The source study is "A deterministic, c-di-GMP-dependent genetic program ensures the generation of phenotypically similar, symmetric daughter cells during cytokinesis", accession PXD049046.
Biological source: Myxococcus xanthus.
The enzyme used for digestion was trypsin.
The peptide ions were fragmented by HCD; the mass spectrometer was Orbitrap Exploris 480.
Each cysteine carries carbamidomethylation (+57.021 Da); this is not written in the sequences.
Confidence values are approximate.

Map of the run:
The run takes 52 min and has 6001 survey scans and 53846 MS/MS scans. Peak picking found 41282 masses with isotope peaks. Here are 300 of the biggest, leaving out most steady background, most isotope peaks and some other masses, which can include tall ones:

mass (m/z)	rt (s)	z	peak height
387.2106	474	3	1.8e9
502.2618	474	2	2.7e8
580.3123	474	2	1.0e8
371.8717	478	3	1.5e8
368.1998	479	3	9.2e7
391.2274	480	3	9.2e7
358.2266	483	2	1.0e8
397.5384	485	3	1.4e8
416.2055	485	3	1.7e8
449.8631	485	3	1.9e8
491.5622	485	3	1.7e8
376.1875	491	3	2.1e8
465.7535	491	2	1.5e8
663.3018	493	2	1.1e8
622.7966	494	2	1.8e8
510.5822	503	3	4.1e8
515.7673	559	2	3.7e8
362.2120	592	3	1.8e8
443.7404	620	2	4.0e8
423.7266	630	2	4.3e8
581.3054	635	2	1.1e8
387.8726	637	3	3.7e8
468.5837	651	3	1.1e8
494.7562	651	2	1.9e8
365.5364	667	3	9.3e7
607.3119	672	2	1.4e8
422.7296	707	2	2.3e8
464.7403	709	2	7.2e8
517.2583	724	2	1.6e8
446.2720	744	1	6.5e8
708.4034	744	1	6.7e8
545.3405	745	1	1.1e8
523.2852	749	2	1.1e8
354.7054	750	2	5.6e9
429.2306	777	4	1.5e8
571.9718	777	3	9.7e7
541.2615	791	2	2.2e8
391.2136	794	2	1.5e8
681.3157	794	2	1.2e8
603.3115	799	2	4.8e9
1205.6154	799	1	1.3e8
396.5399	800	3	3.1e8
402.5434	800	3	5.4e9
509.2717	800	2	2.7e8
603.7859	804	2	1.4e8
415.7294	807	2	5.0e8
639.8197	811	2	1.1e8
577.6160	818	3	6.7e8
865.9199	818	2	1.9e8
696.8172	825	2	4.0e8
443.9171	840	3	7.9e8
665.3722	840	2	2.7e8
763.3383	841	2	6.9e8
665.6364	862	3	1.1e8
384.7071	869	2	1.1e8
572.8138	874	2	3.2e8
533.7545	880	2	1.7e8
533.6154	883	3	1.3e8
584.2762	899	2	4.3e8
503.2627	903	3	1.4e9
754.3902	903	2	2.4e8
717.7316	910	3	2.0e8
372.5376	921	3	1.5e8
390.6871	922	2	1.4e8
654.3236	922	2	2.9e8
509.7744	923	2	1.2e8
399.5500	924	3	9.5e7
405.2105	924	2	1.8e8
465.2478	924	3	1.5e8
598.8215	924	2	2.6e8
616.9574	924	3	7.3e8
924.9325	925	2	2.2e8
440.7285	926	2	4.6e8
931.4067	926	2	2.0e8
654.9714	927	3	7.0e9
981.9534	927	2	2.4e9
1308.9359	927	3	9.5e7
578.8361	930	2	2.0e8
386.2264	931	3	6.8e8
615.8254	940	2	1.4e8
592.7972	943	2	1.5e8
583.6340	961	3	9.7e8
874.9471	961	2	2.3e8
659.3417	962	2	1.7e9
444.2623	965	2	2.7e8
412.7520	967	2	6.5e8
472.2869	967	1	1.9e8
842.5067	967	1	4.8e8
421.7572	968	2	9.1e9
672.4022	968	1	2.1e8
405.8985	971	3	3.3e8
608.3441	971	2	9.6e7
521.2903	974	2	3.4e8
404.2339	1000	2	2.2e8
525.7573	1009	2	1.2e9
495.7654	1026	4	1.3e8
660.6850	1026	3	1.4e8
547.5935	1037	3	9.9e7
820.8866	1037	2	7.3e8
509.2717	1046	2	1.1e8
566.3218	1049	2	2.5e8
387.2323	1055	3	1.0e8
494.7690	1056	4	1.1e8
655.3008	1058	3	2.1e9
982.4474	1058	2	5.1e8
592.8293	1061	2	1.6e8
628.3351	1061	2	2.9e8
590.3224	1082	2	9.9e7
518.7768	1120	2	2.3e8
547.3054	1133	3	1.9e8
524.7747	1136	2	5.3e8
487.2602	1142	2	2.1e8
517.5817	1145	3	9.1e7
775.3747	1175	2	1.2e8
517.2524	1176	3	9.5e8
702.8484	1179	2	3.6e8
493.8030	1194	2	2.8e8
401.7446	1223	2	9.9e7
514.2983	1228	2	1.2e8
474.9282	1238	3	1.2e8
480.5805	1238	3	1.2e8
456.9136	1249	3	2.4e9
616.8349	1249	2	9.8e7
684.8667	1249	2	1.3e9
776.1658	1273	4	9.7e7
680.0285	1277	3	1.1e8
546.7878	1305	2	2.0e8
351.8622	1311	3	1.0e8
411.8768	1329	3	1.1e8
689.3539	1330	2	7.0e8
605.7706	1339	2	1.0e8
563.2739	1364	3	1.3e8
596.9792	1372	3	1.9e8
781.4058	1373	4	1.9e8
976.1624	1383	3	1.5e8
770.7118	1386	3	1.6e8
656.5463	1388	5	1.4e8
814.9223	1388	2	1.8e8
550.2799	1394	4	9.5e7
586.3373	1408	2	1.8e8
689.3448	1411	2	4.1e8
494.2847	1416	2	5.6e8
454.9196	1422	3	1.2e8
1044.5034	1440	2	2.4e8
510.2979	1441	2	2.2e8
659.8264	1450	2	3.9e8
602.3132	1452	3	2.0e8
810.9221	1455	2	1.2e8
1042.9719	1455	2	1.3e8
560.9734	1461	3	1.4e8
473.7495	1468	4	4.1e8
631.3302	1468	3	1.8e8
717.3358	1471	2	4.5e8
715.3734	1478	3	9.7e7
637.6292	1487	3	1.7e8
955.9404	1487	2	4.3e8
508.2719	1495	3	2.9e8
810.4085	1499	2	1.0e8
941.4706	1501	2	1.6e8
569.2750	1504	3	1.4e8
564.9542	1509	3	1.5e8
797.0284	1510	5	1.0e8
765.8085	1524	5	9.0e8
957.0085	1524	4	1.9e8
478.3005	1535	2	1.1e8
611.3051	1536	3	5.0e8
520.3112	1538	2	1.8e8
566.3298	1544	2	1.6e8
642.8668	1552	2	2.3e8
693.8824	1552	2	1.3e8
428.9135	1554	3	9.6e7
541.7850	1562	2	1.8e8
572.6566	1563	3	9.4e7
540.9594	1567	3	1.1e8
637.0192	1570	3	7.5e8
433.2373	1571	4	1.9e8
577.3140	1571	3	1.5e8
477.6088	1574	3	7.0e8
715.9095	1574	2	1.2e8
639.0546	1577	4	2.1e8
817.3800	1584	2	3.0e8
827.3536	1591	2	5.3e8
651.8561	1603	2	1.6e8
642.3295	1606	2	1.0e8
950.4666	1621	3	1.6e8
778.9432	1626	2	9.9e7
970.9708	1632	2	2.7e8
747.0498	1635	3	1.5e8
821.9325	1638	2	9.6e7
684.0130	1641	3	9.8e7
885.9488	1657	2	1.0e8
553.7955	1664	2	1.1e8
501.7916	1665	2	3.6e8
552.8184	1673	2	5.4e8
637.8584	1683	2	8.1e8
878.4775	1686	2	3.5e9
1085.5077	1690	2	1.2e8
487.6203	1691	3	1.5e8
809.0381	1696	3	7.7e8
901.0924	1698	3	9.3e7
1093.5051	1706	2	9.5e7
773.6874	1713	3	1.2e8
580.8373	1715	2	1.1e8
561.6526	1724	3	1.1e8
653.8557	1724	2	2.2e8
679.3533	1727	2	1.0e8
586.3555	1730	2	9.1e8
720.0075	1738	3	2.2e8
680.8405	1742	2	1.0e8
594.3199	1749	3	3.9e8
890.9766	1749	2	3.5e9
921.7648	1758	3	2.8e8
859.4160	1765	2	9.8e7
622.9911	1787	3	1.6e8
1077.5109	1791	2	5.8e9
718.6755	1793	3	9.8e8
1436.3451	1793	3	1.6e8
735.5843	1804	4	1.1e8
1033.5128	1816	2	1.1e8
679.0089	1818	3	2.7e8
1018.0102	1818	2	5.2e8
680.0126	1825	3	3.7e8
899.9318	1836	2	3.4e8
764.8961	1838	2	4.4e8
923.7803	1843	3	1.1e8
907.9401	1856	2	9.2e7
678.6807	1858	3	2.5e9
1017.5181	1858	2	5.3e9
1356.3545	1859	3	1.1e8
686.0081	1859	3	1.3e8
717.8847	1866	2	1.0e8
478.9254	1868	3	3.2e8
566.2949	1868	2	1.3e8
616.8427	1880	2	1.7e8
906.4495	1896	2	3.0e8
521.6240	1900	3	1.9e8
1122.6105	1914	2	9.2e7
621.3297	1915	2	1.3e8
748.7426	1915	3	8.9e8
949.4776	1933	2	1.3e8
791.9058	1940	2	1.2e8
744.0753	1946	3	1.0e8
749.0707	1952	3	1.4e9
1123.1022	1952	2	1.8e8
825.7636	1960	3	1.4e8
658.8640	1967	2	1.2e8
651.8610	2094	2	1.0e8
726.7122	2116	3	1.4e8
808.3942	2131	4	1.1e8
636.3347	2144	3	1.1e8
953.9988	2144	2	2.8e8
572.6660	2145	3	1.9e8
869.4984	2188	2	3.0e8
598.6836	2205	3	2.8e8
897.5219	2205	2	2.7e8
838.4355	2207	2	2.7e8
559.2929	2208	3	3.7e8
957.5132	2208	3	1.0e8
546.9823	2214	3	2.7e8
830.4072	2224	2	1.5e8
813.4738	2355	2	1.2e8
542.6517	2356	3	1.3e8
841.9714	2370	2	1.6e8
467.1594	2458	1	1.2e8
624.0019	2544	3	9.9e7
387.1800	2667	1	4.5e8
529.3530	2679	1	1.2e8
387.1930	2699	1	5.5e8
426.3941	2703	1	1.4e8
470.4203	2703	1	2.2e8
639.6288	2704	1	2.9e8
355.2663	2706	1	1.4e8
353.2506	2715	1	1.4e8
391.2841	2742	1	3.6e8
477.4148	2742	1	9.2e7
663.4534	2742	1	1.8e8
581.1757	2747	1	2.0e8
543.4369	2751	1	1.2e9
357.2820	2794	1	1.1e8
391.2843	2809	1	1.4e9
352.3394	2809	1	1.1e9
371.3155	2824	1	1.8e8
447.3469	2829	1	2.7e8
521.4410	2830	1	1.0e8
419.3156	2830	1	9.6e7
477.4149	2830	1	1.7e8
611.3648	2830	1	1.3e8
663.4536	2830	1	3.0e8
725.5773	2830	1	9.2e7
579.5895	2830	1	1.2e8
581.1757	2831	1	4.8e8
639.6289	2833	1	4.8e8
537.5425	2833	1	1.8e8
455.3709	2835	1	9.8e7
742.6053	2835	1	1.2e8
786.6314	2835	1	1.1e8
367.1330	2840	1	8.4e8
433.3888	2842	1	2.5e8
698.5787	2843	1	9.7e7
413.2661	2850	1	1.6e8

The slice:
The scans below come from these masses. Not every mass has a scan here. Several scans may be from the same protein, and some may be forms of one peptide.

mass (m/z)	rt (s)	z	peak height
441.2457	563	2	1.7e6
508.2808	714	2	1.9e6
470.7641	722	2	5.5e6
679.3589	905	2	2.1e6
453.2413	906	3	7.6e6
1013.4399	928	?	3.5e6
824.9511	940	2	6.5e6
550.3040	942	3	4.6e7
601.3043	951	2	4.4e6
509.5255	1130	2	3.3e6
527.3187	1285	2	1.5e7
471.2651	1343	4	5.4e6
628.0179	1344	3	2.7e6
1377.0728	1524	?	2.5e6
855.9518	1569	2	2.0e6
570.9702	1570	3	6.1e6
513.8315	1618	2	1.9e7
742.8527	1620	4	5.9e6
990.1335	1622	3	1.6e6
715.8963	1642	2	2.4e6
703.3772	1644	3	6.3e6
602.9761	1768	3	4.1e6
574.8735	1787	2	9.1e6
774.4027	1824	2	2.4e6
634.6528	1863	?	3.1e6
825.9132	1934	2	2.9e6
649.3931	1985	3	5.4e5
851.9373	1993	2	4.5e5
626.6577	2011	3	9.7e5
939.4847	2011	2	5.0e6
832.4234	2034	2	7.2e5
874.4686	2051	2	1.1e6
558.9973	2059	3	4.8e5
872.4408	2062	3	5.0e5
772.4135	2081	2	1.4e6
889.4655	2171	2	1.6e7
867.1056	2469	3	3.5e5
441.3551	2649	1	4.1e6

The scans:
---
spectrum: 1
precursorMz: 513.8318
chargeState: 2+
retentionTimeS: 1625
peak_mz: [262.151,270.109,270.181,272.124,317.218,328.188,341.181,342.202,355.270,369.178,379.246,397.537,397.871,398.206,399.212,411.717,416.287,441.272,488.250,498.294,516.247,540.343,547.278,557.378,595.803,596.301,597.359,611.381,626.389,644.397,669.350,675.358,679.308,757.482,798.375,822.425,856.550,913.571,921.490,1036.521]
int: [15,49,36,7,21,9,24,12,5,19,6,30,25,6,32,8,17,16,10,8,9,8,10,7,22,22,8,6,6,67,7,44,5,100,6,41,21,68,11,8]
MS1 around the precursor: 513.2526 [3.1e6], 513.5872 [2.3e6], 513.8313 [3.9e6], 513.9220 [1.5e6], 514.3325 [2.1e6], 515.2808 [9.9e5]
Explained peaks: y3 +VAK at 317.218, y4 +V at 416.287, y6 +EV at 644.397, y7 +L at 757.482, y7²⁺ at 379.246, y8 +V at 856.550, y9 +G at 913.571, b3 +LGV at 270.181, b6 +LEV at 611.381, y6-H2O at 626.389, int EVV at 328.188, int VLE at 342.202, int VLEV at 441.272
Candidates, best first:
* LGVLEVVVAK: confident, 99%
Likely interfering peptide: EAFPGDVFYLHSR, 3+, precursor 513.25. Ions: y2 at 262.151, y3 at 399.212, y5 at 675.358, y6 at 822.425, y7 at 921.490, y8 at 1036.521

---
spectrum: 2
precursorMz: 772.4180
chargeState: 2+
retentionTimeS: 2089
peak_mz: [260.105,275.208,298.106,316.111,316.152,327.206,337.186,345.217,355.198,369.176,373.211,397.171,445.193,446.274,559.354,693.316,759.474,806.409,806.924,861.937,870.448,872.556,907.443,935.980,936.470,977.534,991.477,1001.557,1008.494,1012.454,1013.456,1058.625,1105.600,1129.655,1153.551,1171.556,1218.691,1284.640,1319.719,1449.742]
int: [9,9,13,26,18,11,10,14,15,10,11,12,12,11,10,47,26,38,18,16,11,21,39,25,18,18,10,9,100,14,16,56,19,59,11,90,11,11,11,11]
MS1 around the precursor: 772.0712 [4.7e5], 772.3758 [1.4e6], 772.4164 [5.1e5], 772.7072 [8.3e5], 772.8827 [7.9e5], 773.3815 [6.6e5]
Explained peaks: y4 at 446.274, y5 +L at 559.354, y7 +SL at 759.474, y8 +I at 872.556, y10 +GE at 1058.625, y11 +A at 1129.655, b3 +EGE at 316.111, b3-H2O at 298.106, b4-H2O at 397.171
Candidates, best first:
* EGEVAGEISLLTGLR: confident, 99%

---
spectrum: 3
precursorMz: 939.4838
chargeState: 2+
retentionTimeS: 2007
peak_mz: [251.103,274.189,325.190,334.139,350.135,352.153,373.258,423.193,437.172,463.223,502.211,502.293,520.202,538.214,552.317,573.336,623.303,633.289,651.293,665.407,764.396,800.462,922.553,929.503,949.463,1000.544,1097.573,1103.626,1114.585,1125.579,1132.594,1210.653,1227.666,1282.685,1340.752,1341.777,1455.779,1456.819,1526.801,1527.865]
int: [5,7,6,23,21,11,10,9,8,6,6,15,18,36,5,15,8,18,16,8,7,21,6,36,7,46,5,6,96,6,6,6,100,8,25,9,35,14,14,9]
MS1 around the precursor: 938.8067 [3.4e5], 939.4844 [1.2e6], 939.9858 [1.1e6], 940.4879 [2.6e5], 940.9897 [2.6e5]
Explained peaks: y2 +VR at 274.189, y3 +V at 373.258, y4 +E at 502.293, y5 +A at 573.336, y7 +NL at 800.462, y8 +E at 929.503, y9 +A at 1000.544, y10 +N at 1114.585, y11 +L at 1227.666, y12 +I at 1340.752, y13 +D at 1455.779, y14 +A at 1526.801, b3 +TSY at 352.153, b4 +A at 423.193, b5 +D at 538.214, b6 +I at 651.293, b9 +LNA at 949.463, y11-NH3 at 1210.653, b3-H2O at 334.139, b5-H2O at 520.202, b6-H2O at 633.289, a6 at 623.303, int SY at 251.103, int YAD at 350.135
Candidates, best first:
* TSYADILNAENLAEVVR: confident, 99%

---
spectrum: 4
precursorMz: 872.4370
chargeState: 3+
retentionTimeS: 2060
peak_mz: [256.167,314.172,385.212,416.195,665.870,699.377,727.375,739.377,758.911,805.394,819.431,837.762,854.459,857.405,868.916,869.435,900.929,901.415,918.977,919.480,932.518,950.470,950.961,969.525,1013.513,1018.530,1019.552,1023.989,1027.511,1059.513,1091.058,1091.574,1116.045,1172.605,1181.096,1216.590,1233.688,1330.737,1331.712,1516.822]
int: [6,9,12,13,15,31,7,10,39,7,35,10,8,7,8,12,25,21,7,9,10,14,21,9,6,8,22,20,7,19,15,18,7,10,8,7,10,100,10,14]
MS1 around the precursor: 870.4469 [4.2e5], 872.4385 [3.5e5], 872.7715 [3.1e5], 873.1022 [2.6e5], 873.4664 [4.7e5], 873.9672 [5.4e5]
Explained peaks: y6 at 699.377, y15²⁺ at 857.405, y16²⁺ +S at 900.929, y17²⁺ +V at 950.470, y18²⁺ +F at 1023.989, y19²⁺ +A at 1059.513, y20²⁺ +L at 1116.045, b3 +ALA at 256.167, b4 +E at 385.212, y9-H2O at 1018.530, int LAE at 314.172
Candidates, best first:
* ALAELAFVSCVMADTSHLPAEQVR: possible, 55%
* ALAELAFVSCVM(+15.99)ADTAHLPAEQVR: unlikely, 35%

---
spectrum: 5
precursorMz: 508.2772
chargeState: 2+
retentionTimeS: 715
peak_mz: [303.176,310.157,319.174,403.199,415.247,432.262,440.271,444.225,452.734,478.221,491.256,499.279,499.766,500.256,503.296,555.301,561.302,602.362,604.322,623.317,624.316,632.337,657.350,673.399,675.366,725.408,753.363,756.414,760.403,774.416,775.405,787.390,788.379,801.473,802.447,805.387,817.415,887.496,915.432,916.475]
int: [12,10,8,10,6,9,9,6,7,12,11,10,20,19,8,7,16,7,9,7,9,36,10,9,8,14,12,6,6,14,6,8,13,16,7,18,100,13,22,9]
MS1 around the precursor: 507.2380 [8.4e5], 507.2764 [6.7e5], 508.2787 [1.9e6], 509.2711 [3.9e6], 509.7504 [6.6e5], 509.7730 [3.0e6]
Explained peaks: y3 +SGR at 319.174, y4 +L at 432.262, y5 +E at 561.302, y6 +A at 632.337, y7 +Q at 760.403, y8 +G at 817.415, y9 +V at 916.475, p-H2O²⁺ at 499.279, p-NH3²⁺ at 499.766
Candidates, best first:
* VVGQAELSGR: probable, 90%

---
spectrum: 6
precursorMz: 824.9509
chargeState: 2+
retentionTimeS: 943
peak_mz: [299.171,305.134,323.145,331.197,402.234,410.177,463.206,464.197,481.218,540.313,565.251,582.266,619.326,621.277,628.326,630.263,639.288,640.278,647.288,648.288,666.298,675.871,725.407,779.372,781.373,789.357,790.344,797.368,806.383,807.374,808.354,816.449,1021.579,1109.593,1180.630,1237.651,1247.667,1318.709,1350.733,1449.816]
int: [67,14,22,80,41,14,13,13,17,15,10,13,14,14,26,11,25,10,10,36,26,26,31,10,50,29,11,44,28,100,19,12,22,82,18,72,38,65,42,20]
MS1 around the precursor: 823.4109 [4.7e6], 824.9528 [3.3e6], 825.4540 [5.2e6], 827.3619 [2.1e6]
Explained peaks: y3 +PSK at 331.197, y4 +A at 402.234, y6 +PE at 628.326, y10 at 1109.593, y11 +A at 1180.630, y12 +G at 1237.651, y12²⁺ at 619.326, y13 +L at 1350.733, y13²⁺ at 675.871, y14 +V at 1449.816, y14²⁺ at 725.407, b3 +AQV at 299.171, b6 +LGA at 540.313, b10 at 1021.579, b12 +PE at 1247.667, b13 +A at 1318.709
Candidates, best first:
* AQVLGAPERVPEAPSK: confident, 99%

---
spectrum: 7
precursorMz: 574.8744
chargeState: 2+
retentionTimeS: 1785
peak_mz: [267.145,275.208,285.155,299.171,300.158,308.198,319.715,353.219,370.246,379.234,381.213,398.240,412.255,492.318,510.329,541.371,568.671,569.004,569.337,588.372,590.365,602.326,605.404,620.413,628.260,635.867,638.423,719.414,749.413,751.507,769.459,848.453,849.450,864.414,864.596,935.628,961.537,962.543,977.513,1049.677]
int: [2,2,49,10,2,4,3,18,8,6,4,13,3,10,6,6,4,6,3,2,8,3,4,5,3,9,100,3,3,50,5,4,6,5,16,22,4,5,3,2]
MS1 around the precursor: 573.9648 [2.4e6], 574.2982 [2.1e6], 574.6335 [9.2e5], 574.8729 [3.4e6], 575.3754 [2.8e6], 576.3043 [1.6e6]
Explained peaks: y5 at 541.371, y6 +P at 638.423, y6²⁺ at 319.715, y7 +I at 751.507, y8 +I at 864.596, y9 +A at 935.628, y10 +N at 1049.677, b3 +VNA at 285.155, b4 +I at 398.240, b3-H2O at 267.145, b4-NH3 at 381.213, b6-H2O at 590.365, a4 at 370.246, int NAI at 299.171, int IPP at 308.198, int PPLA at 379.234, int NAII at 412.255, int PPLAL at 492.318
Candidates, best first:
* VNAIIPPLALK: confident, 99%
Likely interfering peptide: QESVDSILEMAELKK, 3+, precursor 573.97. Ions: y2 at 275.208, y5 at 588.372, y6 at 719.414, y7 at 848.453, y8 at 961.537

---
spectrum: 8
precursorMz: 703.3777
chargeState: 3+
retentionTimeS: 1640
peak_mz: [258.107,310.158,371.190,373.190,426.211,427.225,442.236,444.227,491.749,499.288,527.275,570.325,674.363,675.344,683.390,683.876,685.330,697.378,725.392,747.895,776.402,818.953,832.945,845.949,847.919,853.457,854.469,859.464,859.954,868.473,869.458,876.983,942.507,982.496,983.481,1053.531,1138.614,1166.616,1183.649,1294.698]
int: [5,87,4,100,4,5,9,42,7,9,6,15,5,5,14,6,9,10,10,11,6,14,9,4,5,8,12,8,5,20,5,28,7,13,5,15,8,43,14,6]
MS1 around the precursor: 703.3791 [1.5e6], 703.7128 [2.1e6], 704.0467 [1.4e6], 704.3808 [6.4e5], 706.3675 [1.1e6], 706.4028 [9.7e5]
Explained peaks: none
Candidates, best first: unassigned

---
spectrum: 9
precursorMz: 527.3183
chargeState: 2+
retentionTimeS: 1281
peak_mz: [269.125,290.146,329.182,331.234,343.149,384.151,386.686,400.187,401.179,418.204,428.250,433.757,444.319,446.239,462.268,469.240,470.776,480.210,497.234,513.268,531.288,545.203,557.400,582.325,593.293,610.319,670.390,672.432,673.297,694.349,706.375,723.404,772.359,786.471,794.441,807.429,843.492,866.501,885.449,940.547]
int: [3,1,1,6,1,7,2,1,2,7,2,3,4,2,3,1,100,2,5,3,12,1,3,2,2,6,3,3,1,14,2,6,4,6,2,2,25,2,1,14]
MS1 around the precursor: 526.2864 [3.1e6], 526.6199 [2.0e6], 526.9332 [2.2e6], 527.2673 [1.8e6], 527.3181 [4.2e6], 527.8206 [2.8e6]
Explained peaks: y3 +LAK at 331.234, y4 +I at 444.319, y5 +I at 557.400, y6 +D at 672.432, y7 +N at 786.471, y8 +G at 843.492, y9 +P at 940.547, y9²⁺ at 470.776, b5 at 497.234, b6 +I at 610.319, b7 +I at 723.404, y9-NH3²⁺ at 462.268, b5-NH3 at 480.210, b6-NH3 at 593.293, b7-NH3 at 706.375, a5 at 469.240, a6 at 582.325, int PGN at 269.125, int PGND at 384.151
Candidates, best first:
* LPGNDIILAK: confident, 99%

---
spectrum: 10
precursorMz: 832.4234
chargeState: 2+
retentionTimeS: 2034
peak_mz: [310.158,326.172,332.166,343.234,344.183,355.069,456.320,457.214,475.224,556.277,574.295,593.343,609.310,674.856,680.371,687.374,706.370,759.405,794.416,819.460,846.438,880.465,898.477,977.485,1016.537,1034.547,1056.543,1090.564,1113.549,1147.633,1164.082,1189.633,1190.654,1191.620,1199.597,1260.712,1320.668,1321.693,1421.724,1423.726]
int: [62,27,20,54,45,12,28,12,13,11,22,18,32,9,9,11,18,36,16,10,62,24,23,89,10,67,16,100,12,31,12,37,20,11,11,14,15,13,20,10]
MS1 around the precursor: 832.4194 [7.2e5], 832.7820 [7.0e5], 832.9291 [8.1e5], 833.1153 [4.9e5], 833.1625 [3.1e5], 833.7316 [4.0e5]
Explained peaks: y3 +PVK at 343.234, y4 +L at 456.320, y7 +GMD at 759.405, y8 +S at 846.438, y9 +M at 977.485, y10 +L at 1090.564, y11 +V at 1189.633, y12 +M at 1320.668, y13 +T at 1421.724, b3 +LET at 344.183, b4 +M at 475.224, b5 +V at 574.295, b6 +L at 687.374, b3-H2O at 326.172, b4-H2O at 457.214, b5-H2O at 556.277, int TMV at 332.166
Candidates, best first:
* LETMVLMSGMDLPVK: confident, 99%

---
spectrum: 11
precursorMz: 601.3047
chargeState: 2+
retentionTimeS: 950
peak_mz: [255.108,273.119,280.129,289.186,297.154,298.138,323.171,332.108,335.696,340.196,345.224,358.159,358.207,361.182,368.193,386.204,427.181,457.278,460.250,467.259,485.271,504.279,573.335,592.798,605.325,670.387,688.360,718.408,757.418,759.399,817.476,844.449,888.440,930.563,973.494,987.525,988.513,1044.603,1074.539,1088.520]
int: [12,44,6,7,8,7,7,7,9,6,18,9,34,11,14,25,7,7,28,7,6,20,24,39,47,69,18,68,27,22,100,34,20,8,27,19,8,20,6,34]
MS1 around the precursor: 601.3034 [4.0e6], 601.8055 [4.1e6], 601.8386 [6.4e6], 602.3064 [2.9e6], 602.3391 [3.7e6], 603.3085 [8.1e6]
Explained peaks: y3 +DAR at 361.182, y4 +V at 460.250, y5 +L at 573.335, y6 +P at 670.387, y6²⁺ at 335.696, y7 +S at 757.418, y8 +S at 844.449, y9 +E at 973.494, y10 +D at 1088.520, b3 +IDE at 358.159, b4-H2O at 427.181, int DES at 332.108
Candidates, best first:
* IDESSPLVDAR: confident, 99%
Likely interfering peptide: SAGGIVLTGTAAGK, 2+, precursor 601.84. Ions: b4 at 273.119, b5 at 386.204, b6 at 485.271, y6 at 504.279, y7 at 605.325, y8 at 718.408, y9 at 817.476, y10 at 930.563, y12 at 1044.603

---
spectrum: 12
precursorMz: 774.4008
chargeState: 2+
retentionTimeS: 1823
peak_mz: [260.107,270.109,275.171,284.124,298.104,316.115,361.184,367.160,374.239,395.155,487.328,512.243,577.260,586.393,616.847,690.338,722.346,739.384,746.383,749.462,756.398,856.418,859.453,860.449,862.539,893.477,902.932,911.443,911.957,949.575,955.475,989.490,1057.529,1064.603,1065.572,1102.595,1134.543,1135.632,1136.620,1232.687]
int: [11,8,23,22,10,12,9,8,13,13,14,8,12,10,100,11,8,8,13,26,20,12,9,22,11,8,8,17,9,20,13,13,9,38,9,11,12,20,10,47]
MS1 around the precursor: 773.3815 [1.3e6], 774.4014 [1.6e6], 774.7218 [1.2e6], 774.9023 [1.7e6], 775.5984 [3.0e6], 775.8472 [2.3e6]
Explained peaks: y3 +AGK at 275.171, y4 +V at 374.239, y5 +L at 487.328, y6 +V at 586.393, y7 +Y at 749.462, y8 +L at 862.539, y9 +S at 949.575, y10 +D at 1064.603, y11 +A at 1135.632, y12 +P at 1232.687, y12²⁺ at 616.847, b3 +EGE at 316.115, b3-H2O at 298.104, b4-H2O at 395.155, int GEP at 284.124
Candidates, best first:
* EGEPADSLYVLVAGK: confident, 99%
Likely interfering peptide: KEVSEIENQYLEGLITDGER, 3+, precursor 774.72. Ions: y3 at 361.184, y5 at 577.260, y6 at 690.338, y8 at 860.449, y9 at 989.490

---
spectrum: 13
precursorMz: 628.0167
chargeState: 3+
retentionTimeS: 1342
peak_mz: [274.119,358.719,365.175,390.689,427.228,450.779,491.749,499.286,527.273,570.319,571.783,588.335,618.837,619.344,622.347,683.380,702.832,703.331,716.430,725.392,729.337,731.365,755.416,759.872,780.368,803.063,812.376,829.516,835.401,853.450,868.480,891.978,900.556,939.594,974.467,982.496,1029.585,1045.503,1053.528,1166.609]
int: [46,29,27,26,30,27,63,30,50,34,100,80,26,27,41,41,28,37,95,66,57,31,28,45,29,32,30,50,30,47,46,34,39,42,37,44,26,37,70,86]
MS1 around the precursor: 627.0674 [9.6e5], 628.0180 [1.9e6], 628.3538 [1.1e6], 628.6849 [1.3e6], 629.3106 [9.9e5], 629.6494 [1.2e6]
Explained peaks: y6 at 588.335, y7 +K at 716.430, y7²⁺ at 358.719, y8 +L at 829.516, y9 +A at 900.556, y9²⁺ at 450.779, y10 +E at 1029.585, y17²⁺ at 891.978, b7 at 725.392, b8 +Q at 853.450, b8²⁺ at 427.228, b9 +E at 982.496, b9²⁺ at 491.749, b10 +A at 1053.528, b10²⁺ at 527.273, b11 +L at 1166.609, b13²⁺ +KA at 683.380, b17²⁺ at 868.480, y5-H2O at 499.286, y6-H2O at 570.319, p-NH3³⁺ at 622.347
Candidates, best first:
* VADRPSVQEALKAEGLAK: confident, 99%

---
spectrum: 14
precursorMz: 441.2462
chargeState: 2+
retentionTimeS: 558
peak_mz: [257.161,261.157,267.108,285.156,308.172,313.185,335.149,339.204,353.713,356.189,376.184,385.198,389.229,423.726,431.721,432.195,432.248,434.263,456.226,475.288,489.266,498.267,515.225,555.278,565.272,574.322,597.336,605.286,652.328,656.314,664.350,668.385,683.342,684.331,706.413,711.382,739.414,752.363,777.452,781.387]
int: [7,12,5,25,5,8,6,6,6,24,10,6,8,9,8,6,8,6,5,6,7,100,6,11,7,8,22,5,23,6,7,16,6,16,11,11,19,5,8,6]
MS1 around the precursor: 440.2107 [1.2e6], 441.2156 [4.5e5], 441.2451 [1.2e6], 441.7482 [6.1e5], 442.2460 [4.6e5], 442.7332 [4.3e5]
Explained peaks: b2 +EH at 267.108, b5 +LNA at 565.272, b6 +V at 664.350, p-H2O²⁺ at 432.248
Candidates, best first:
* EHLNAVAK: probable, 90%

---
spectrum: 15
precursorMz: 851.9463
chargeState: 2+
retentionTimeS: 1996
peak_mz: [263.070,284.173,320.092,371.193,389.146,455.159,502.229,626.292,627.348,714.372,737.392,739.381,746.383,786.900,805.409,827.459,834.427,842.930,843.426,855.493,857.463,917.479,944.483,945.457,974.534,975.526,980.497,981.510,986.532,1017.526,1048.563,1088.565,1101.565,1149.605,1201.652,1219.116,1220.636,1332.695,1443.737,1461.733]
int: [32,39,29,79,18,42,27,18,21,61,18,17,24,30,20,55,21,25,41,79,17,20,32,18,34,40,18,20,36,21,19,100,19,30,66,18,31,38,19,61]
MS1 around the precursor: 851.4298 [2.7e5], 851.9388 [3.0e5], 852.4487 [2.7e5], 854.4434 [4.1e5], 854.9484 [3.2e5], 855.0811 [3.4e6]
Explained peaks: y2 +HK at 284.173, y5 +TEI at 627.348, y6 +S at 714.372, y7 +I at 827.459, y8 +F at 974.534, y9 +N at 1088.565, y10 +L at 1201.652, y11 +M at 1332.695, y12 +E at 1461.733, b3 +LQE at 371.193, b4 +M at 502.229, y12-H2O at 1443.737, y13-NH3²⁺ at 786.900, p-H2O²⁺ at 842.930, p-NH3²⁺ at 843.426, int QEM at 389.146
Candidates, best first:
* LQEMLNFISTEIHK: confident, 99%
Likely interfering peptide: DM(+15.99)GYAYMPIADALAGK, 2+, precursor 851.89. Ions: b2 at 263.070, b3 at 320.092, y9 at 855.493, y10 at 986.532, y12 at 1220.636

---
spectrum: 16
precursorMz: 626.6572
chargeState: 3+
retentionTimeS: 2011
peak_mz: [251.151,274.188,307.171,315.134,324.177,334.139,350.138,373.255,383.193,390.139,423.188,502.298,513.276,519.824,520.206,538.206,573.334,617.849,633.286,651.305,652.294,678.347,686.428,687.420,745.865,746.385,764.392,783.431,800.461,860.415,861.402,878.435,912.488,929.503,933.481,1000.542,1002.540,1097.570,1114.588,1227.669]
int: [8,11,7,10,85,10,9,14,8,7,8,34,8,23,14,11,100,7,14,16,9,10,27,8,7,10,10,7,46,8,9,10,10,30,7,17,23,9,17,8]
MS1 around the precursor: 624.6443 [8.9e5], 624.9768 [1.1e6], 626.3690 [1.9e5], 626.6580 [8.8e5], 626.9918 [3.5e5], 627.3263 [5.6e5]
Same neutral mass as scan 3, at another charge and at about the same time. The peaks in common include scan 3's y3, y4, y5, y7, y8, y9, y10 and y11.
Explained peaks: y2 +VR at 274.188, y3 +V at 373.255, y4 +E at 502.298, y5 +A at 573.334, y6 +L at 686.428, y7 +N at 800.461, y8 +E at 929.503, y9 +A at 1000.542, y10 +N at 1114.588, y11 +L at 1227.669, b4 at 423.188, b6 +DI at 651.305, b7 +L at 764.392, b8 +N at 878.435, y7-NH3 at 783.431, y8-NH3 at 912.488, y10-NH3 at 1097.570, b3-H2O at 334.139, b5-H2O at 520.206, b6-H2O at 633.286, b8-H2O at 860.415, b8-NH3 at 861.402, int YAD at 350.138
Candidates, best first:
* TSYADILNAENLAEVVR: confident, 99%

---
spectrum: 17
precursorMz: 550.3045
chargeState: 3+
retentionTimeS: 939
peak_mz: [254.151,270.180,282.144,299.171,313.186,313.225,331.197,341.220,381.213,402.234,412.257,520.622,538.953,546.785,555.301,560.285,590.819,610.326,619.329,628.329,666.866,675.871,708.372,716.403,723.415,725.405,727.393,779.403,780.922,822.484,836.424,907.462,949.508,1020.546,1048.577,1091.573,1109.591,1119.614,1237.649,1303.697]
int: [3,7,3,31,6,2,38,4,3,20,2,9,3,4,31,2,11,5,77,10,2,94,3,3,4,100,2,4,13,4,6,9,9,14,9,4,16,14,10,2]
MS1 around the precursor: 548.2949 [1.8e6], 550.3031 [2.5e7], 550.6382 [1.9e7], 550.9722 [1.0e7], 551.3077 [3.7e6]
The same neutral mass as scan 6, at another charge and at about the same time. Shared peaks include that scan's y3, y4, y6, y10, y12, y12²⁺, y13²⁺ and y14²⁺.
Explained peaks: y3 +PSK at 331.197, y4 +A at 402.234, y6 +PE at 628.329, y7 +V at 727.393, y10 +PER at 1109.591, y10²⁺ at 555.301, y11²⁺ +A at 590.819, y12 +G at 1237.649, y12²⁺ at 619.329, y13²⁺ +L at 675.871, y14²⁺ +V at 725.405, b3 +AQV at 299.171, b4 +L at 412.257, y3-H2O at 313.186, y10-H2O at 1091.573, y10-NH3²⁺ at 546.785, y13-H2O²⁺ at 666.866, y14-H2O²⁺ at 716.403, y15-NH3²⁺ at 780.922, b3-NH3 at 282.144, int VLG at 270.180, int QVL at 341.220
Candidates, best first:
* AQVLGAPERVPEAPSK: confident, 99%

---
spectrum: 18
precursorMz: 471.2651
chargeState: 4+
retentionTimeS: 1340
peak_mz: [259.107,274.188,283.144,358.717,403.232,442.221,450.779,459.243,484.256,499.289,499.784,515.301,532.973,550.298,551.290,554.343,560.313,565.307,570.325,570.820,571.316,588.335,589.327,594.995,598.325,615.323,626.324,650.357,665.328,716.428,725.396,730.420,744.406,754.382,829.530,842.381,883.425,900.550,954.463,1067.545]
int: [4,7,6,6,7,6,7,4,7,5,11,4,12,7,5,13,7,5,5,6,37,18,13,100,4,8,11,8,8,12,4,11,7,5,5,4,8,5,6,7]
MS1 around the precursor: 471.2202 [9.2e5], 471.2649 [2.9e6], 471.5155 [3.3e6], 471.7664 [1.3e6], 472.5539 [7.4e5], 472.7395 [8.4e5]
Same neutral mass as scan 13, in a different charge state and at about the same time. Recurring here: scan 13's b7, y6, y7, y7²⁺, y9 and y9²⁺.
Explained peaks: y6 at 588.335, y7 +K at 716.428, y7²⁺ at 358.717, y9 +AL at 900.550, y9²⁺ at 450.779, y10²⁺ +E at 515.301, y15³⁺ at 532.973, y16³⁺ +D at 571.316, y17³⁺ +A at 594.995, b6 at 626.324, b7 +V at 725.396, y5-H2O at 499.289, y6-H2O at 570.325, y11-NH3²⁺ at 570.820
Candidates, best first:
* VADRPSVQEALKAEGLAK: confident, 99%

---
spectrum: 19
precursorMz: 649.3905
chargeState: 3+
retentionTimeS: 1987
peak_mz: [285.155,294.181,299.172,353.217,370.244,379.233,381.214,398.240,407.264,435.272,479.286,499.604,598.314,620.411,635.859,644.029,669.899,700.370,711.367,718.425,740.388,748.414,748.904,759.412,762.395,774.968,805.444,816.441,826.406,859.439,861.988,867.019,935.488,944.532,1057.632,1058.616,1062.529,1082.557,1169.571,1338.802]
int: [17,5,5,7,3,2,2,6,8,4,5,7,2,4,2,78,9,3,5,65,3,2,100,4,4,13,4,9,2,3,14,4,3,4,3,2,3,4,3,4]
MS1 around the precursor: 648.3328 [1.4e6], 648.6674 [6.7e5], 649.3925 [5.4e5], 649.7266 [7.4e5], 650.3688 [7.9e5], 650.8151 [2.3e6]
Relative to scan 7, this peptide measures about 797.42 Da heavier. Recurring here: that scan's b3 and b4. Moved by the same mass, divided by the ion's charge: that scan's y5 to 1338.802 (y12 here), y6²⁺ to 718.425 (y13²⁺ here).
Explained peaks: y6 at 759.412, y7 +G at 816.441, y8 +K at 944.532, y12 at 1338.802, y12²⁺ at 669.899, y13²⁺ +P at 718.425, y14²⁺ +I at 774.968, y16²⁺ +AI at 867.019, b3 +VNA at 285.155, b4 +I at 398.240, b4-NH3 at 381.214, a4 at 370.244, int NAI at 299.172, int PPLA at 379.233, int PPLALK at 620.411
Candidates, best first:
* VNAIIPPLALKGPCITIR: confident, 99%

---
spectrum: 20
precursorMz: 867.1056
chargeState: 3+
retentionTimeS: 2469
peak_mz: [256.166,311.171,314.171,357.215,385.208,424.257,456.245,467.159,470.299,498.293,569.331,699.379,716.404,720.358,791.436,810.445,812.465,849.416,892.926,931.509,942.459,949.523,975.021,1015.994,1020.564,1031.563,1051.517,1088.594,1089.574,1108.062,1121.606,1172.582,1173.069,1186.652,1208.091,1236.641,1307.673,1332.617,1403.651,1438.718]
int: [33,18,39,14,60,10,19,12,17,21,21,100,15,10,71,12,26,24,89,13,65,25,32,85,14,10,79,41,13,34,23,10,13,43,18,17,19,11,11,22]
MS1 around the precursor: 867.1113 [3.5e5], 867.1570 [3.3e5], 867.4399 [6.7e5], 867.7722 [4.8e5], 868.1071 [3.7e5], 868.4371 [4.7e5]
Explained peaks: y6 at 699.379, y7 +L at 812.465, y8 +H at 949.523, y9 +A at 1020.564, y10 +T at 1121.606, y11 +D at 1236.641, y12 +A at 1307.673, y13 +M at 1438.718, y15²⁺ +CV at 849.416, y16²⁺ +S at 892.926, y17²⁺ +V at 942.459, y18²⁺ +F at 1015.994, y19²⁺ +A at 1051.517, y20²⁺ +L at 1108.062, y21²⁺ +E at 1172.582, y22²⁺ +A at 1208.091, b3 +ALA at 256.166, b4 +E at 385.208, b5 +L at 498.293, b6 +A at 569.331, b7 +F at 716.404, y8-H2O at 931.509, a4 at 357.215, a5 at 470.299, int LAE at 314.171
Candidates, best first:
* ALAELAFVSCVMADTAHLPAEQVR: confident, 99%

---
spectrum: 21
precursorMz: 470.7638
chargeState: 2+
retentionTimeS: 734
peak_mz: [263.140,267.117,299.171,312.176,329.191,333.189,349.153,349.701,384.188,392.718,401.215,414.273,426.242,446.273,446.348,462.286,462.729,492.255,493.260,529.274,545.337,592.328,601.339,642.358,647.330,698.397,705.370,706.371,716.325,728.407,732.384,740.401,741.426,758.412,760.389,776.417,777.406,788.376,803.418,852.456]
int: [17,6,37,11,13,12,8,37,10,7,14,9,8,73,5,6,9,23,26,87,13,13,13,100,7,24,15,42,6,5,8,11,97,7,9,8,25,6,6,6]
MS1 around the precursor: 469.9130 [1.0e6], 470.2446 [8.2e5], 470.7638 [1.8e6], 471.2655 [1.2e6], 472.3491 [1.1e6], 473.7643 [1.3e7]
Relative to scan 6, this peptide measures about 708.37 Da lighter. The peaks in common include that scan's b3. Moved by the same mass: that scan's y10 to 401.215 (y3 here), y12 to 529.274 (y5 here), y13 to 642.358 (y6 here), y14 to 741.426 (y7 here).
Explained peaks: y3 +PER at 401.215, y5 +GA at 529.274, y6 +L at 642.358, y7 +V at 741.426, b3 +AQV at 299.171, y3-NH3 at 384.188, y8-NH3 at 852.456, y8-H2O²⁺ at 426.242
Candidates, best first:
* AQVLGAPER: probable, 85%
Likely interfering peptide: YANVYGPR, 2+, precursor 470.24. Ions: y3 at 329.191, b3 at 349.153, y4 at 492.255, y6 at 705.370

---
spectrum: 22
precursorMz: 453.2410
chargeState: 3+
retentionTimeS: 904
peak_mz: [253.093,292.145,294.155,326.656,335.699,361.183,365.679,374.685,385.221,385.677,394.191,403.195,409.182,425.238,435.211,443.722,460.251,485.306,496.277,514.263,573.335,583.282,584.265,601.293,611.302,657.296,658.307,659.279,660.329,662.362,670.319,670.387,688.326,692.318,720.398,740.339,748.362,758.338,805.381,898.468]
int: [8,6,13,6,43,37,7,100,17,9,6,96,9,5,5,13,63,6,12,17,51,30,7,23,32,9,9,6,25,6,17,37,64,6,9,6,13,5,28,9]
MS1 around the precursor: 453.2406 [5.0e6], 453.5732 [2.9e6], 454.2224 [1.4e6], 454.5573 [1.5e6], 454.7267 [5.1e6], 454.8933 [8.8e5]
Relative to scan 11, this peptide measures about 156.11 Da heavier. The peaks in common include that scan's y3, y4, y5, y6 and y6²⁺. Moved by the same mass: scan 11's b3 to 514.263 (b4 here).
Explained peaks: y3 +DAR at 361.183, y4 +V at 460.251, y5 +L at 573.335, y6 +P at 670.387, y6²⁺ at 335.699, b3 +RID at 385.221, b4 +E at 514.263, b5 +S at 601.293, b6 +S at 688.326, b8 +PL at 898.468, b5-H2O at 583.282, b5-NH3 at 584.265, b5-H2O²⁺ at 292.145, b6-H2O at 670.319, a6 at 660.329, int PLVD at 425.238, int PLVDA at 496.277
Candidates, best first:
* RIDESSPLVDAR: confident, 99%

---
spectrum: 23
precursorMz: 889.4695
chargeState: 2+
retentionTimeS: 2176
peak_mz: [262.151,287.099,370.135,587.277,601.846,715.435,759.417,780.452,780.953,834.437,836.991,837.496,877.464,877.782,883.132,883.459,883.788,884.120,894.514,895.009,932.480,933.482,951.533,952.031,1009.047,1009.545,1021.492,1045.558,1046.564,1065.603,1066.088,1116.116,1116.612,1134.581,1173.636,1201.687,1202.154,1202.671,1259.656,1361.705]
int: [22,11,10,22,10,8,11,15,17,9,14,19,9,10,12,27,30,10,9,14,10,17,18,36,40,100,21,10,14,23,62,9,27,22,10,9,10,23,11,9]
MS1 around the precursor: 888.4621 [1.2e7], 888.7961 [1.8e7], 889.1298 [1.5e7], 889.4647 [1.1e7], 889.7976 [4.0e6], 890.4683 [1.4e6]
Explained peaks: y5 at 587.277, y9 at 1021.492, y10 +I at 1134.581, y12 +NI at 1361.705, b11-H2O at 1173.636
Candidates, best first:
* TTTLNIISSFIPEGER: probable, 90%

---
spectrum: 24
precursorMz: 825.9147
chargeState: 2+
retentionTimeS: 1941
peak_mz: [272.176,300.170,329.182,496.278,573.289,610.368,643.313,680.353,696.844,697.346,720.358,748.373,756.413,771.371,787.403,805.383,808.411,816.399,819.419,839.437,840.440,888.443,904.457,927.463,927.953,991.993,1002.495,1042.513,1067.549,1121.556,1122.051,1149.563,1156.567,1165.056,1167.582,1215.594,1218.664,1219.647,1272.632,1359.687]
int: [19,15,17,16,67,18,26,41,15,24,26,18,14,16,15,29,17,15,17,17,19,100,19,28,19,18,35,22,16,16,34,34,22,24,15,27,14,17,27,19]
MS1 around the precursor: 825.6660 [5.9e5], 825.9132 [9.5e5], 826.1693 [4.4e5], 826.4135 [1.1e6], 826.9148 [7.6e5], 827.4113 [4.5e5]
Explained peaks: y5 at 573.289, y6 +F at 720.358, y8 +PA at 888.443, y9 +N at 1002.495, y10 +F at 1149.563, y12 +PL at 1359.687, y12²⁺ at 680.353
Candidates, best first:
* GFSPLFNPAFPDDVK: probable, 90%

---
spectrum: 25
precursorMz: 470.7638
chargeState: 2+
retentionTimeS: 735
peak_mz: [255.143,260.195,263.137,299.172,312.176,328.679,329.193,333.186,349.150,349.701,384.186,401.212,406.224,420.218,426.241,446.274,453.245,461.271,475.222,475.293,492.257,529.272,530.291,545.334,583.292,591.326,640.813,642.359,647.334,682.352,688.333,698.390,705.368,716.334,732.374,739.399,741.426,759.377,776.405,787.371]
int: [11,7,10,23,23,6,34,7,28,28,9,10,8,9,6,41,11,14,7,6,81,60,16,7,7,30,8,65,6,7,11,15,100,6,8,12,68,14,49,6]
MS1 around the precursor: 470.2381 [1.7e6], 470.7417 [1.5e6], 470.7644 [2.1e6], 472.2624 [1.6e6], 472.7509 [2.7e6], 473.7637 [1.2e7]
The same precursor as scan 21 and at about the same time. The peaks in common include scan 21's b3, y3, y5, y6 and y7.
Explained peaks: y3 +PER at 401.212, y5 +GA at 529.272, y6 +L at 642.359, y7 +V at 741.426, b3 +AQV at 299.172, y3-NH3 at 384.186, y8-H2O²⁺ at 426.241
Candidates, best first:
* AQVLGAPER: likely, 75%
Likely interfering peptide: YANVYGPR, 2+, precursor 470.24. Ions: y3 at 329.193, b3 at 349.150, y4 at 492.257, y5 at 591.326, y6 at 705.368, y7 at 776.405

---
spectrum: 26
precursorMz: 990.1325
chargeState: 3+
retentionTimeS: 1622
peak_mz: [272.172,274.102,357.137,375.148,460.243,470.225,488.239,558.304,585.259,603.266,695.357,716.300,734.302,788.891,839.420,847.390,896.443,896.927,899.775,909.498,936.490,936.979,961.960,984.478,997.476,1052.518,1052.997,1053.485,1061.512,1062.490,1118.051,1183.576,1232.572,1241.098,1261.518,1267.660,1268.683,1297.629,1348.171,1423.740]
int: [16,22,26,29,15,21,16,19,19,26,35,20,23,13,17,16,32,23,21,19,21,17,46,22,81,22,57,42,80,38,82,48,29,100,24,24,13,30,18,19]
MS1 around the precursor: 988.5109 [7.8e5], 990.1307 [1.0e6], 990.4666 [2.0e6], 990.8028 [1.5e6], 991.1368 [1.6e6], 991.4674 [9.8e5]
Explained peaks: y2 +PR at 272.172, y5 +ANT at 558.304, y6 +H at 695.357, y8 +TL at 909.498, y12 at 1267.660, y15²⁺ +GHD at 788.891, y16²⁺ +T at 839.420, y17²⁺ +N at 896.443, y18²⁺ +M at 961.960, y19²⁺ +A at 997.476, y20²⁺ +Q at 1061.512, y21²⁺ +L at 1118.051, y22²⁺ +M at 1183.576, y23²⁺ +D at 1241.098, y24²⁺ +L at 1297.629, y25²⁺ +T at 1348.171, b3 +SGE at 274.102, b4 +T at 375.148, b5 +L at 488.239, b6 +D at 603.266, b7 +M at 734.302, b8 +L at 847.390, y20-H2O²⁺ at 1052.518, y20-NH3²⁺ at 1052.997, b4-H2O at 357.137, b5-H2O at 470.225, b6-H2O at 585.259, b7-H2O at 716.300, b24-H2O²⁺ at 1232.572, a5 at 460.243, p-NH3³⁺ at 984.478
Candidates, best first:
* SGETLDMLQAMNTGHDGSLTTLHANTPR: confident, 99%

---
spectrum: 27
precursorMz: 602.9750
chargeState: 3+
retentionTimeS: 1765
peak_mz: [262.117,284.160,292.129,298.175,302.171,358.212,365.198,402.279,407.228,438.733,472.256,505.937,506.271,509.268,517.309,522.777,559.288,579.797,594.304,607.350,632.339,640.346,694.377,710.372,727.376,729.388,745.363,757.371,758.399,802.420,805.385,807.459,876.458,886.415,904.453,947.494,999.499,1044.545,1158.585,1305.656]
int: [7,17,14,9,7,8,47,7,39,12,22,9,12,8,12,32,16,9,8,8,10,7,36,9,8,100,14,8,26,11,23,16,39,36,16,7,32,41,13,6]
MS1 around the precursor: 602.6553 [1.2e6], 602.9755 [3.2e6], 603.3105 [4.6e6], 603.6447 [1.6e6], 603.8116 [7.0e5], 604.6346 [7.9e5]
Against scan 24, the neutral mass is about 156.09 Da heavier. Moved by the same mass: that scan's y5 to 729.388 (y6 here), y6 to 876.458 (y7 here), y8 to 1044.545 (y9 here), y9 to 1158.585 (y10 here), y10 to 1305.656 (y11 here).
Explained peaks: y3 +VKR at 402.279, y4 +D at 517.309, y5 +D at 632.339, y6 +P at 729.388, y6²⁺ at 365.198, y7 +F at 876.458, y7²⁺ at 438.733, y8 +A at 947.494, y9 +P at 1044.545, y9²⁺ at 522.777, y10 +N at 1158.585, y10²⁺ at 579.797, y11 +F at 1305.656, y13²⁺ +PL at 758.399, y13³⁺ at 505.937, b3 +GFS at 292.129, b7-H2O at 745.363, int FN at 262.117, int SPL at 298.175, int PLF at 358.212, int PLFN at 472.256, int PLFNPA at 640.346, y13³⁺ iso1 at 506.271
Candidates, best first:
* GFSPLFNPAFPDDVKR: confident, 99%

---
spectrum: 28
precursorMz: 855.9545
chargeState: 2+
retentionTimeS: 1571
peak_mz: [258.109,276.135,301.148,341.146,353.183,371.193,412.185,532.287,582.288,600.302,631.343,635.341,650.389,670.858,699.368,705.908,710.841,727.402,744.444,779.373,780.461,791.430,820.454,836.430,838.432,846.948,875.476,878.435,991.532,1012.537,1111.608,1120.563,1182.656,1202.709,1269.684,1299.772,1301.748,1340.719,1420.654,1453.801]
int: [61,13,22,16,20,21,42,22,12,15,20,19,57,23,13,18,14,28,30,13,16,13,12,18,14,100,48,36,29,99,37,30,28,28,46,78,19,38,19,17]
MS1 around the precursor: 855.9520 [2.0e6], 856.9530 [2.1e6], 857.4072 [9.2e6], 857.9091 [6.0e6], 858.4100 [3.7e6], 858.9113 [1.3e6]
Explained peaks: y4 at 532.287, y5 +V at 631.343, y6 +I at 744.444, y7 +M at 875.476, y8 +H at 1012.537, y9 +V at 1111.608, y10 +A at 1182.656, y11 +S at 1269.684, y11²⁺ at 635.341, y12 +A at 1340.719, y12²⁺ at 670.858, y13 +I at 1453.801, y13²⁺ at 727.402, y14²⁺ +Q at 791.430, b2 +EQ at 258.109, b3 +I at 371.193, b6 +ASA at 600.302, b7 +V at 699.368, b8 +H at 836.430, b3-H2O at 353.183, b6-H2O at 582.288, p-H2O²⁺ at 846.948
Candidates, best first:
* EQIASAVHMIVQQTR: confident, 99%

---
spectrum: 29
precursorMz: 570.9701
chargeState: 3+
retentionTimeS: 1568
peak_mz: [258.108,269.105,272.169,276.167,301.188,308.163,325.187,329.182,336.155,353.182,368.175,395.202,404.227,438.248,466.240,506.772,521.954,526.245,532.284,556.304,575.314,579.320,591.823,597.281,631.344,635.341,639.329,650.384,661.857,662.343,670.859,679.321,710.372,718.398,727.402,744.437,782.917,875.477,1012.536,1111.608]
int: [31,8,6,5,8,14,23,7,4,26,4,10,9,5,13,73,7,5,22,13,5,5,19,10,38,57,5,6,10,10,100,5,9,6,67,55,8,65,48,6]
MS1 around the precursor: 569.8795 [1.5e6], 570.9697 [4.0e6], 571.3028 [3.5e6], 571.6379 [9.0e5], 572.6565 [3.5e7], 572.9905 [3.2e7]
The same neutral mass as scan 28, at another charge and at about the same time. Recurring here: scan 28's y4, y6, y7, y8, y9, y11²⁺, y12²⁺ and y13²⁺.
Explained peaks: y2 +TR at 276.167, y3 +Q at 404.227, y4 +Q at 532.284, y6 +IV at 744.437, y7 +M at 875.477, y8 +H at 1012.536, y8²⁺ at 506.772, y9 +V at 1111.608, y9²⁺ at 556.304, y10²⁺ +A at 591.823, y11²⁺ +S at 635.341, y12²⁺ +A at 670.859, y13²⁺ +I at 727.402, b2 +EQ at 258.108, y12-H2O²⁺ at 661.857, y12-NH3²⁺ at 662.343, y13-H2O²⁺ at 718.398, y14-NH3²⁺ at 782.917, b3-H2O at 353.182, int HM at 269.105, int ASAV at 329.182, int VHM at 368.175, int SAVH at 395.202
Candidates, best first:
* EQIASAVHMIVQQTR: confident, 99%

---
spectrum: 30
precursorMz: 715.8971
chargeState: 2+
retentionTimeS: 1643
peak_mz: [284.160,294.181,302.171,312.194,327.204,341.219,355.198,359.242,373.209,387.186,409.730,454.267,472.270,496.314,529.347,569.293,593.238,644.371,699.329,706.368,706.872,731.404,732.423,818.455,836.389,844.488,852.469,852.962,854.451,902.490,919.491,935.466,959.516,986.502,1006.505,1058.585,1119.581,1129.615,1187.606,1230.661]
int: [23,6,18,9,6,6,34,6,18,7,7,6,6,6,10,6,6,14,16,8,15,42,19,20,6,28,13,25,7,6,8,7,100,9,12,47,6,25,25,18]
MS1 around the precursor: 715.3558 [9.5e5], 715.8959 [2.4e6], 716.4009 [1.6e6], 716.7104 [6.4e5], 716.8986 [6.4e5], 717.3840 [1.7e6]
Explained peaks: y3 +IAR at 359.242, y5 +VA at 529.347, y6 +D at 644.371, y7 +S at 731.404, y8 +L at 844.488, y9 +D at 959.516, y10 +V at 1058.585, y11 +A at 1129.615, y12 +T at 1230.661, b3 +SLT at 302.171, b4 +A at 373.209, b5 +V at 472.270, b3-H2O at 284.160, b4-H2O at 355.198, b5-H2O at 454.267, b6-H2O at 569.293, int TAVD at 387.186
Candidates, best first:
* SLTAVDLSDVAIAR: confident, 99%

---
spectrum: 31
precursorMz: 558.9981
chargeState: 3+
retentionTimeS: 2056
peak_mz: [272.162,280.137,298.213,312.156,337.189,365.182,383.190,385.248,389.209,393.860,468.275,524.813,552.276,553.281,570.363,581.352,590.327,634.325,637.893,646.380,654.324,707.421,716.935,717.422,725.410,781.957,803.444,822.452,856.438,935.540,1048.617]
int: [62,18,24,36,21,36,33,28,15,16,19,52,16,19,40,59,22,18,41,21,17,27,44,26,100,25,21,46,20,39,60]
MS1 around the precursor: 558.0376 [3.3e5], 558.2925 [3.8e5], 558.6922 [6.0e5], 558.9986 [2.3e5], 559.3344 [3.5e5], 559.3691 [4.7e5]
Explained peaks: y5 at 570.363, y6 +H at 707.421, y7 +D at 822.452, y8 +L at 935.540, y8²⁺ at 468.275, y9 +L at 1048.617, y9²⁺ at 524.813, y10²⁺ +L at 581.352, y11²⁺ +L at 637.893, y13²⁺ +SA at 716.935, b3-H2O at 312.156, b4-H2O at 383.190, int LSA at 272.162, int ALL at 298.213, int LSAL at 385.248
Candidates, best first:
* ELSALLLLDHPNIVK: confident, 99%

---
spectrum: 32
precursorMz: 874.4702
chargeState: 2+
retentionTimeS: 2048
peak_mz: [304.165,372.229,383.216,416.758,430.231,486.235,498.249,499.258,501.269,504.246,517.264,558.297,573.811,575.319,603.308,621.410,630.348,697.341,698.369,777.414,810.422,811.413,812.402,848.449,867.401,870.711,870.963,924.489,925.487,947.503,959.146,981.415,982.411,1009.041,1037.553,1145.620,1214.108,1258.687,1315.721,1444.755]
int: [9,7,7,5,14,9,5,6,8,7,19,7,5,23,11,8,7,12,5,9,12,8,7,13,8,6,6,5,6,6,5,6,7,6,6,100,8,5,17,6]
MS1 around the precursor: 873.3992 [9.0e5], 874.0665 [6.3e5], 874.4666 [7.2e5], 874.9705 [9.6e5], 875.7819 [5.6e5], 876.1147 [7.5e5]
Explained peaks: y4 at 430.231, y5 +S at 517.264, y6 +I at 630.348, y7 +F at 777.414, y8 +A at 848.449, y9 +V at 947.503, y11 +PT at 1145.620, y12 +L at 1258.687, y13 +G at 1315.721, y14 +E at 1444.755, b3 +FGV at 304.165, b6 +EGL at 603.308, y5-H2O at 499.258, a6 at 575.319
Candidates, best first:
* FGVEGLPTVAFISPEGK: confident, 99%

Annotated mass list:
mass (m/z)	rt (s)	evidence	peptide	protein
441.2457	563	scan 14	EHLNAVAK	Cyclic nucleotide-binding protein (A0AAE6FYN7)
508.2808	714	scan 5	VVGQAELSGR	Conserved domain protein (Q1D5G2)
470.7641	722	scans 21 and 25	AQVLGAPER	Uncharacterized protein (A0A7Y4IE85)
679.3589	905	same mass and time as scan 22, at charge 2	RIDESSPLVDAR	Pilus assembly protein TadA (A0AAE6FZH6)
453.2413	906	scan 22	RIDESSPLVDAR	Pilus assembly protein TadA (A0AAE6FZH6)
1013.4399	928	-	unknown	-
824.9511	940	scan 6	AQVLGAPERVPEAPSK	Uncharacterized protein (A0A7Y4IE85)
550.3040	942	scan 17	AQVLGAPERVPEAPSK	Uncharacterized protein (A0A7Y4IE85)
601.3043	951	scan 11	IDESSPLVDAR	Pilus assembly protein TadA (A0AAE6FZH6)
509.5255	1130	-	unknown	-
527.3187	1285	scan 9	LPGNDIILAK	Pilus assembly protein TadA (A0AAE6FZH6)
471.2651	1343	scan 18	VADRPSVQEALKAEGLAK	gst
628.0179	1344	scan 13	VADRPSVQEALKAEGLAK	gst
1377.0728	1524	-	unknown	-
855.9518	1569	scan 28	EQIASAVHMIVQQTR	Pilus assembly protein TadA (A0AAE6FZH6)
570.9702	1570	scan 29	EQIASAVHMIVQQTR	Pilus assembly protein TadA (A0AAE6FZH6)
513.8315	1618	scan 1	LGVLEVVVAK	gst
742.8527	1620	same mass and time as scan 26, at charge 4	SGETLDMLQAMNTGHDGSLTTLHANTPR	Pilus assembly protein TadA (A0AAE6FZH6)
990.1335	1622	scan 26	SGETLDMLQAMNTGHDGSLTTLHANTPR	Pilus assembly protein TadA (A0AAE6FZH6)
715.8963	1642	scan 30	SLTAVDLSDVAIAR	Conserved domain protein (Q1D5G2)
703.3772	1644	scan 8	unknown	-
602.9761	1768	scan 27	GFSPLFNPAFPDDVKR	gst
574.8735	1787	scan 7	VNAIIPPLALK	Pilus assembly protein TadA (A0AAE6FZH6)
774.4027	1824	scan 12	EGEPADSLYVLVAGK	Cyclic nucleotide-binding protein (A0AAE6FYN7)
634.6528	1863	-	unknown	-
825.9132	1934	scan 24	GFSPLFNPAFPDDVK	gst
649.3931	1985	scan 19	VNAIIPPLALKGPCITIR	Pilus assembly protein TadA (A0AAE6FZH6)
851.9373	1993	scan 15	LQEMLNFISTEIHK	gst
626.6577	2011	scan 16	TSYADILNAENLAEVVR	Nickel-dependent hydrogenase large subunit (A0A4Y6DNH4)
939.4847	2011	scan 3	TSYADILNAENLAEVVR	Nickel-dependent hydrogenase large subunit (A0A4Y6DNH4)
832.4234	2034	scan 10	LETMVLMSGMDLPVK	Pilus assembly protein TadA (A0AAE6FZH6)
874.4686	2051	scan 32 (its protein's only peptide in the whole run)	FGVEGLPTVAFISPEGK	Thioredoxin domain-containing protein (A0AAE6G354) (rests on one peptide)
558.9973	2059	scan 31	ELSALLLLDHPNIVK	non-specific serine/threonine protein kinase (A0AAE6G2X0)
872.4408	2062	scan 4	ALAELAFVSCVMADTSHLPAEQVR (uncertain)	-
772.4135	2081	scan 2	EGEVAGEISLLTGLR	Cyclic nucleotide-binding protein (A0AAE6FYN7)
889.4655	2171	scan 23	TTTLNIISSFIPEGER	Pilus assembly protein TadA (A0AAE6FZH6)
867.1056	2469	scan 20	ALAELAFVSCVMADTAHLPAEQVR	Uncharacterized protein (A0A7Y4IE85)
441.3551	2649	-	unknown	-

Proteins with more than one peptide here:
- Scans 1, 13, 15, 18, 24 and 27: 5 peptides of Glutathione S-transferase (gst, Q1CZB6). These scans cover residues 94-123, 133-142 and 185-202 of its 202 residues.
- Scans 2, 12 and 14: 3 peptides of Cyclic nucleotide-binding protein (BHS09_12080, A0AAE6FYN7). These scans cover residues 203-217, 269-276 and 367-381 of its 449 residues.
- Scans 5 and 30: 2 peptides of Conserved domain protein (MXAN_3931, Q1D5G2). These scans cover residues 73-82 and 106-119 of its 290 residues.
- Scans 6, 17, 20 and 21: 3 peptides of Uncharacterized protein (HNV28_04760, A0A7Y4IE85). These scans cover residues 45-84 of its 95 residues. Scan 25 may belong here too.
- Scans 7, 9, 10, 11, 19, 22, 23, 26, 28 and 29: 9 peptides of Pilus assembly protein TadA (BHS09_15020, A0AAE6FZH6). These scans cover residues 28-37, 304-315, 322-339, 386-401, 458-485, 491-505 and 509-523 of its 596 residues.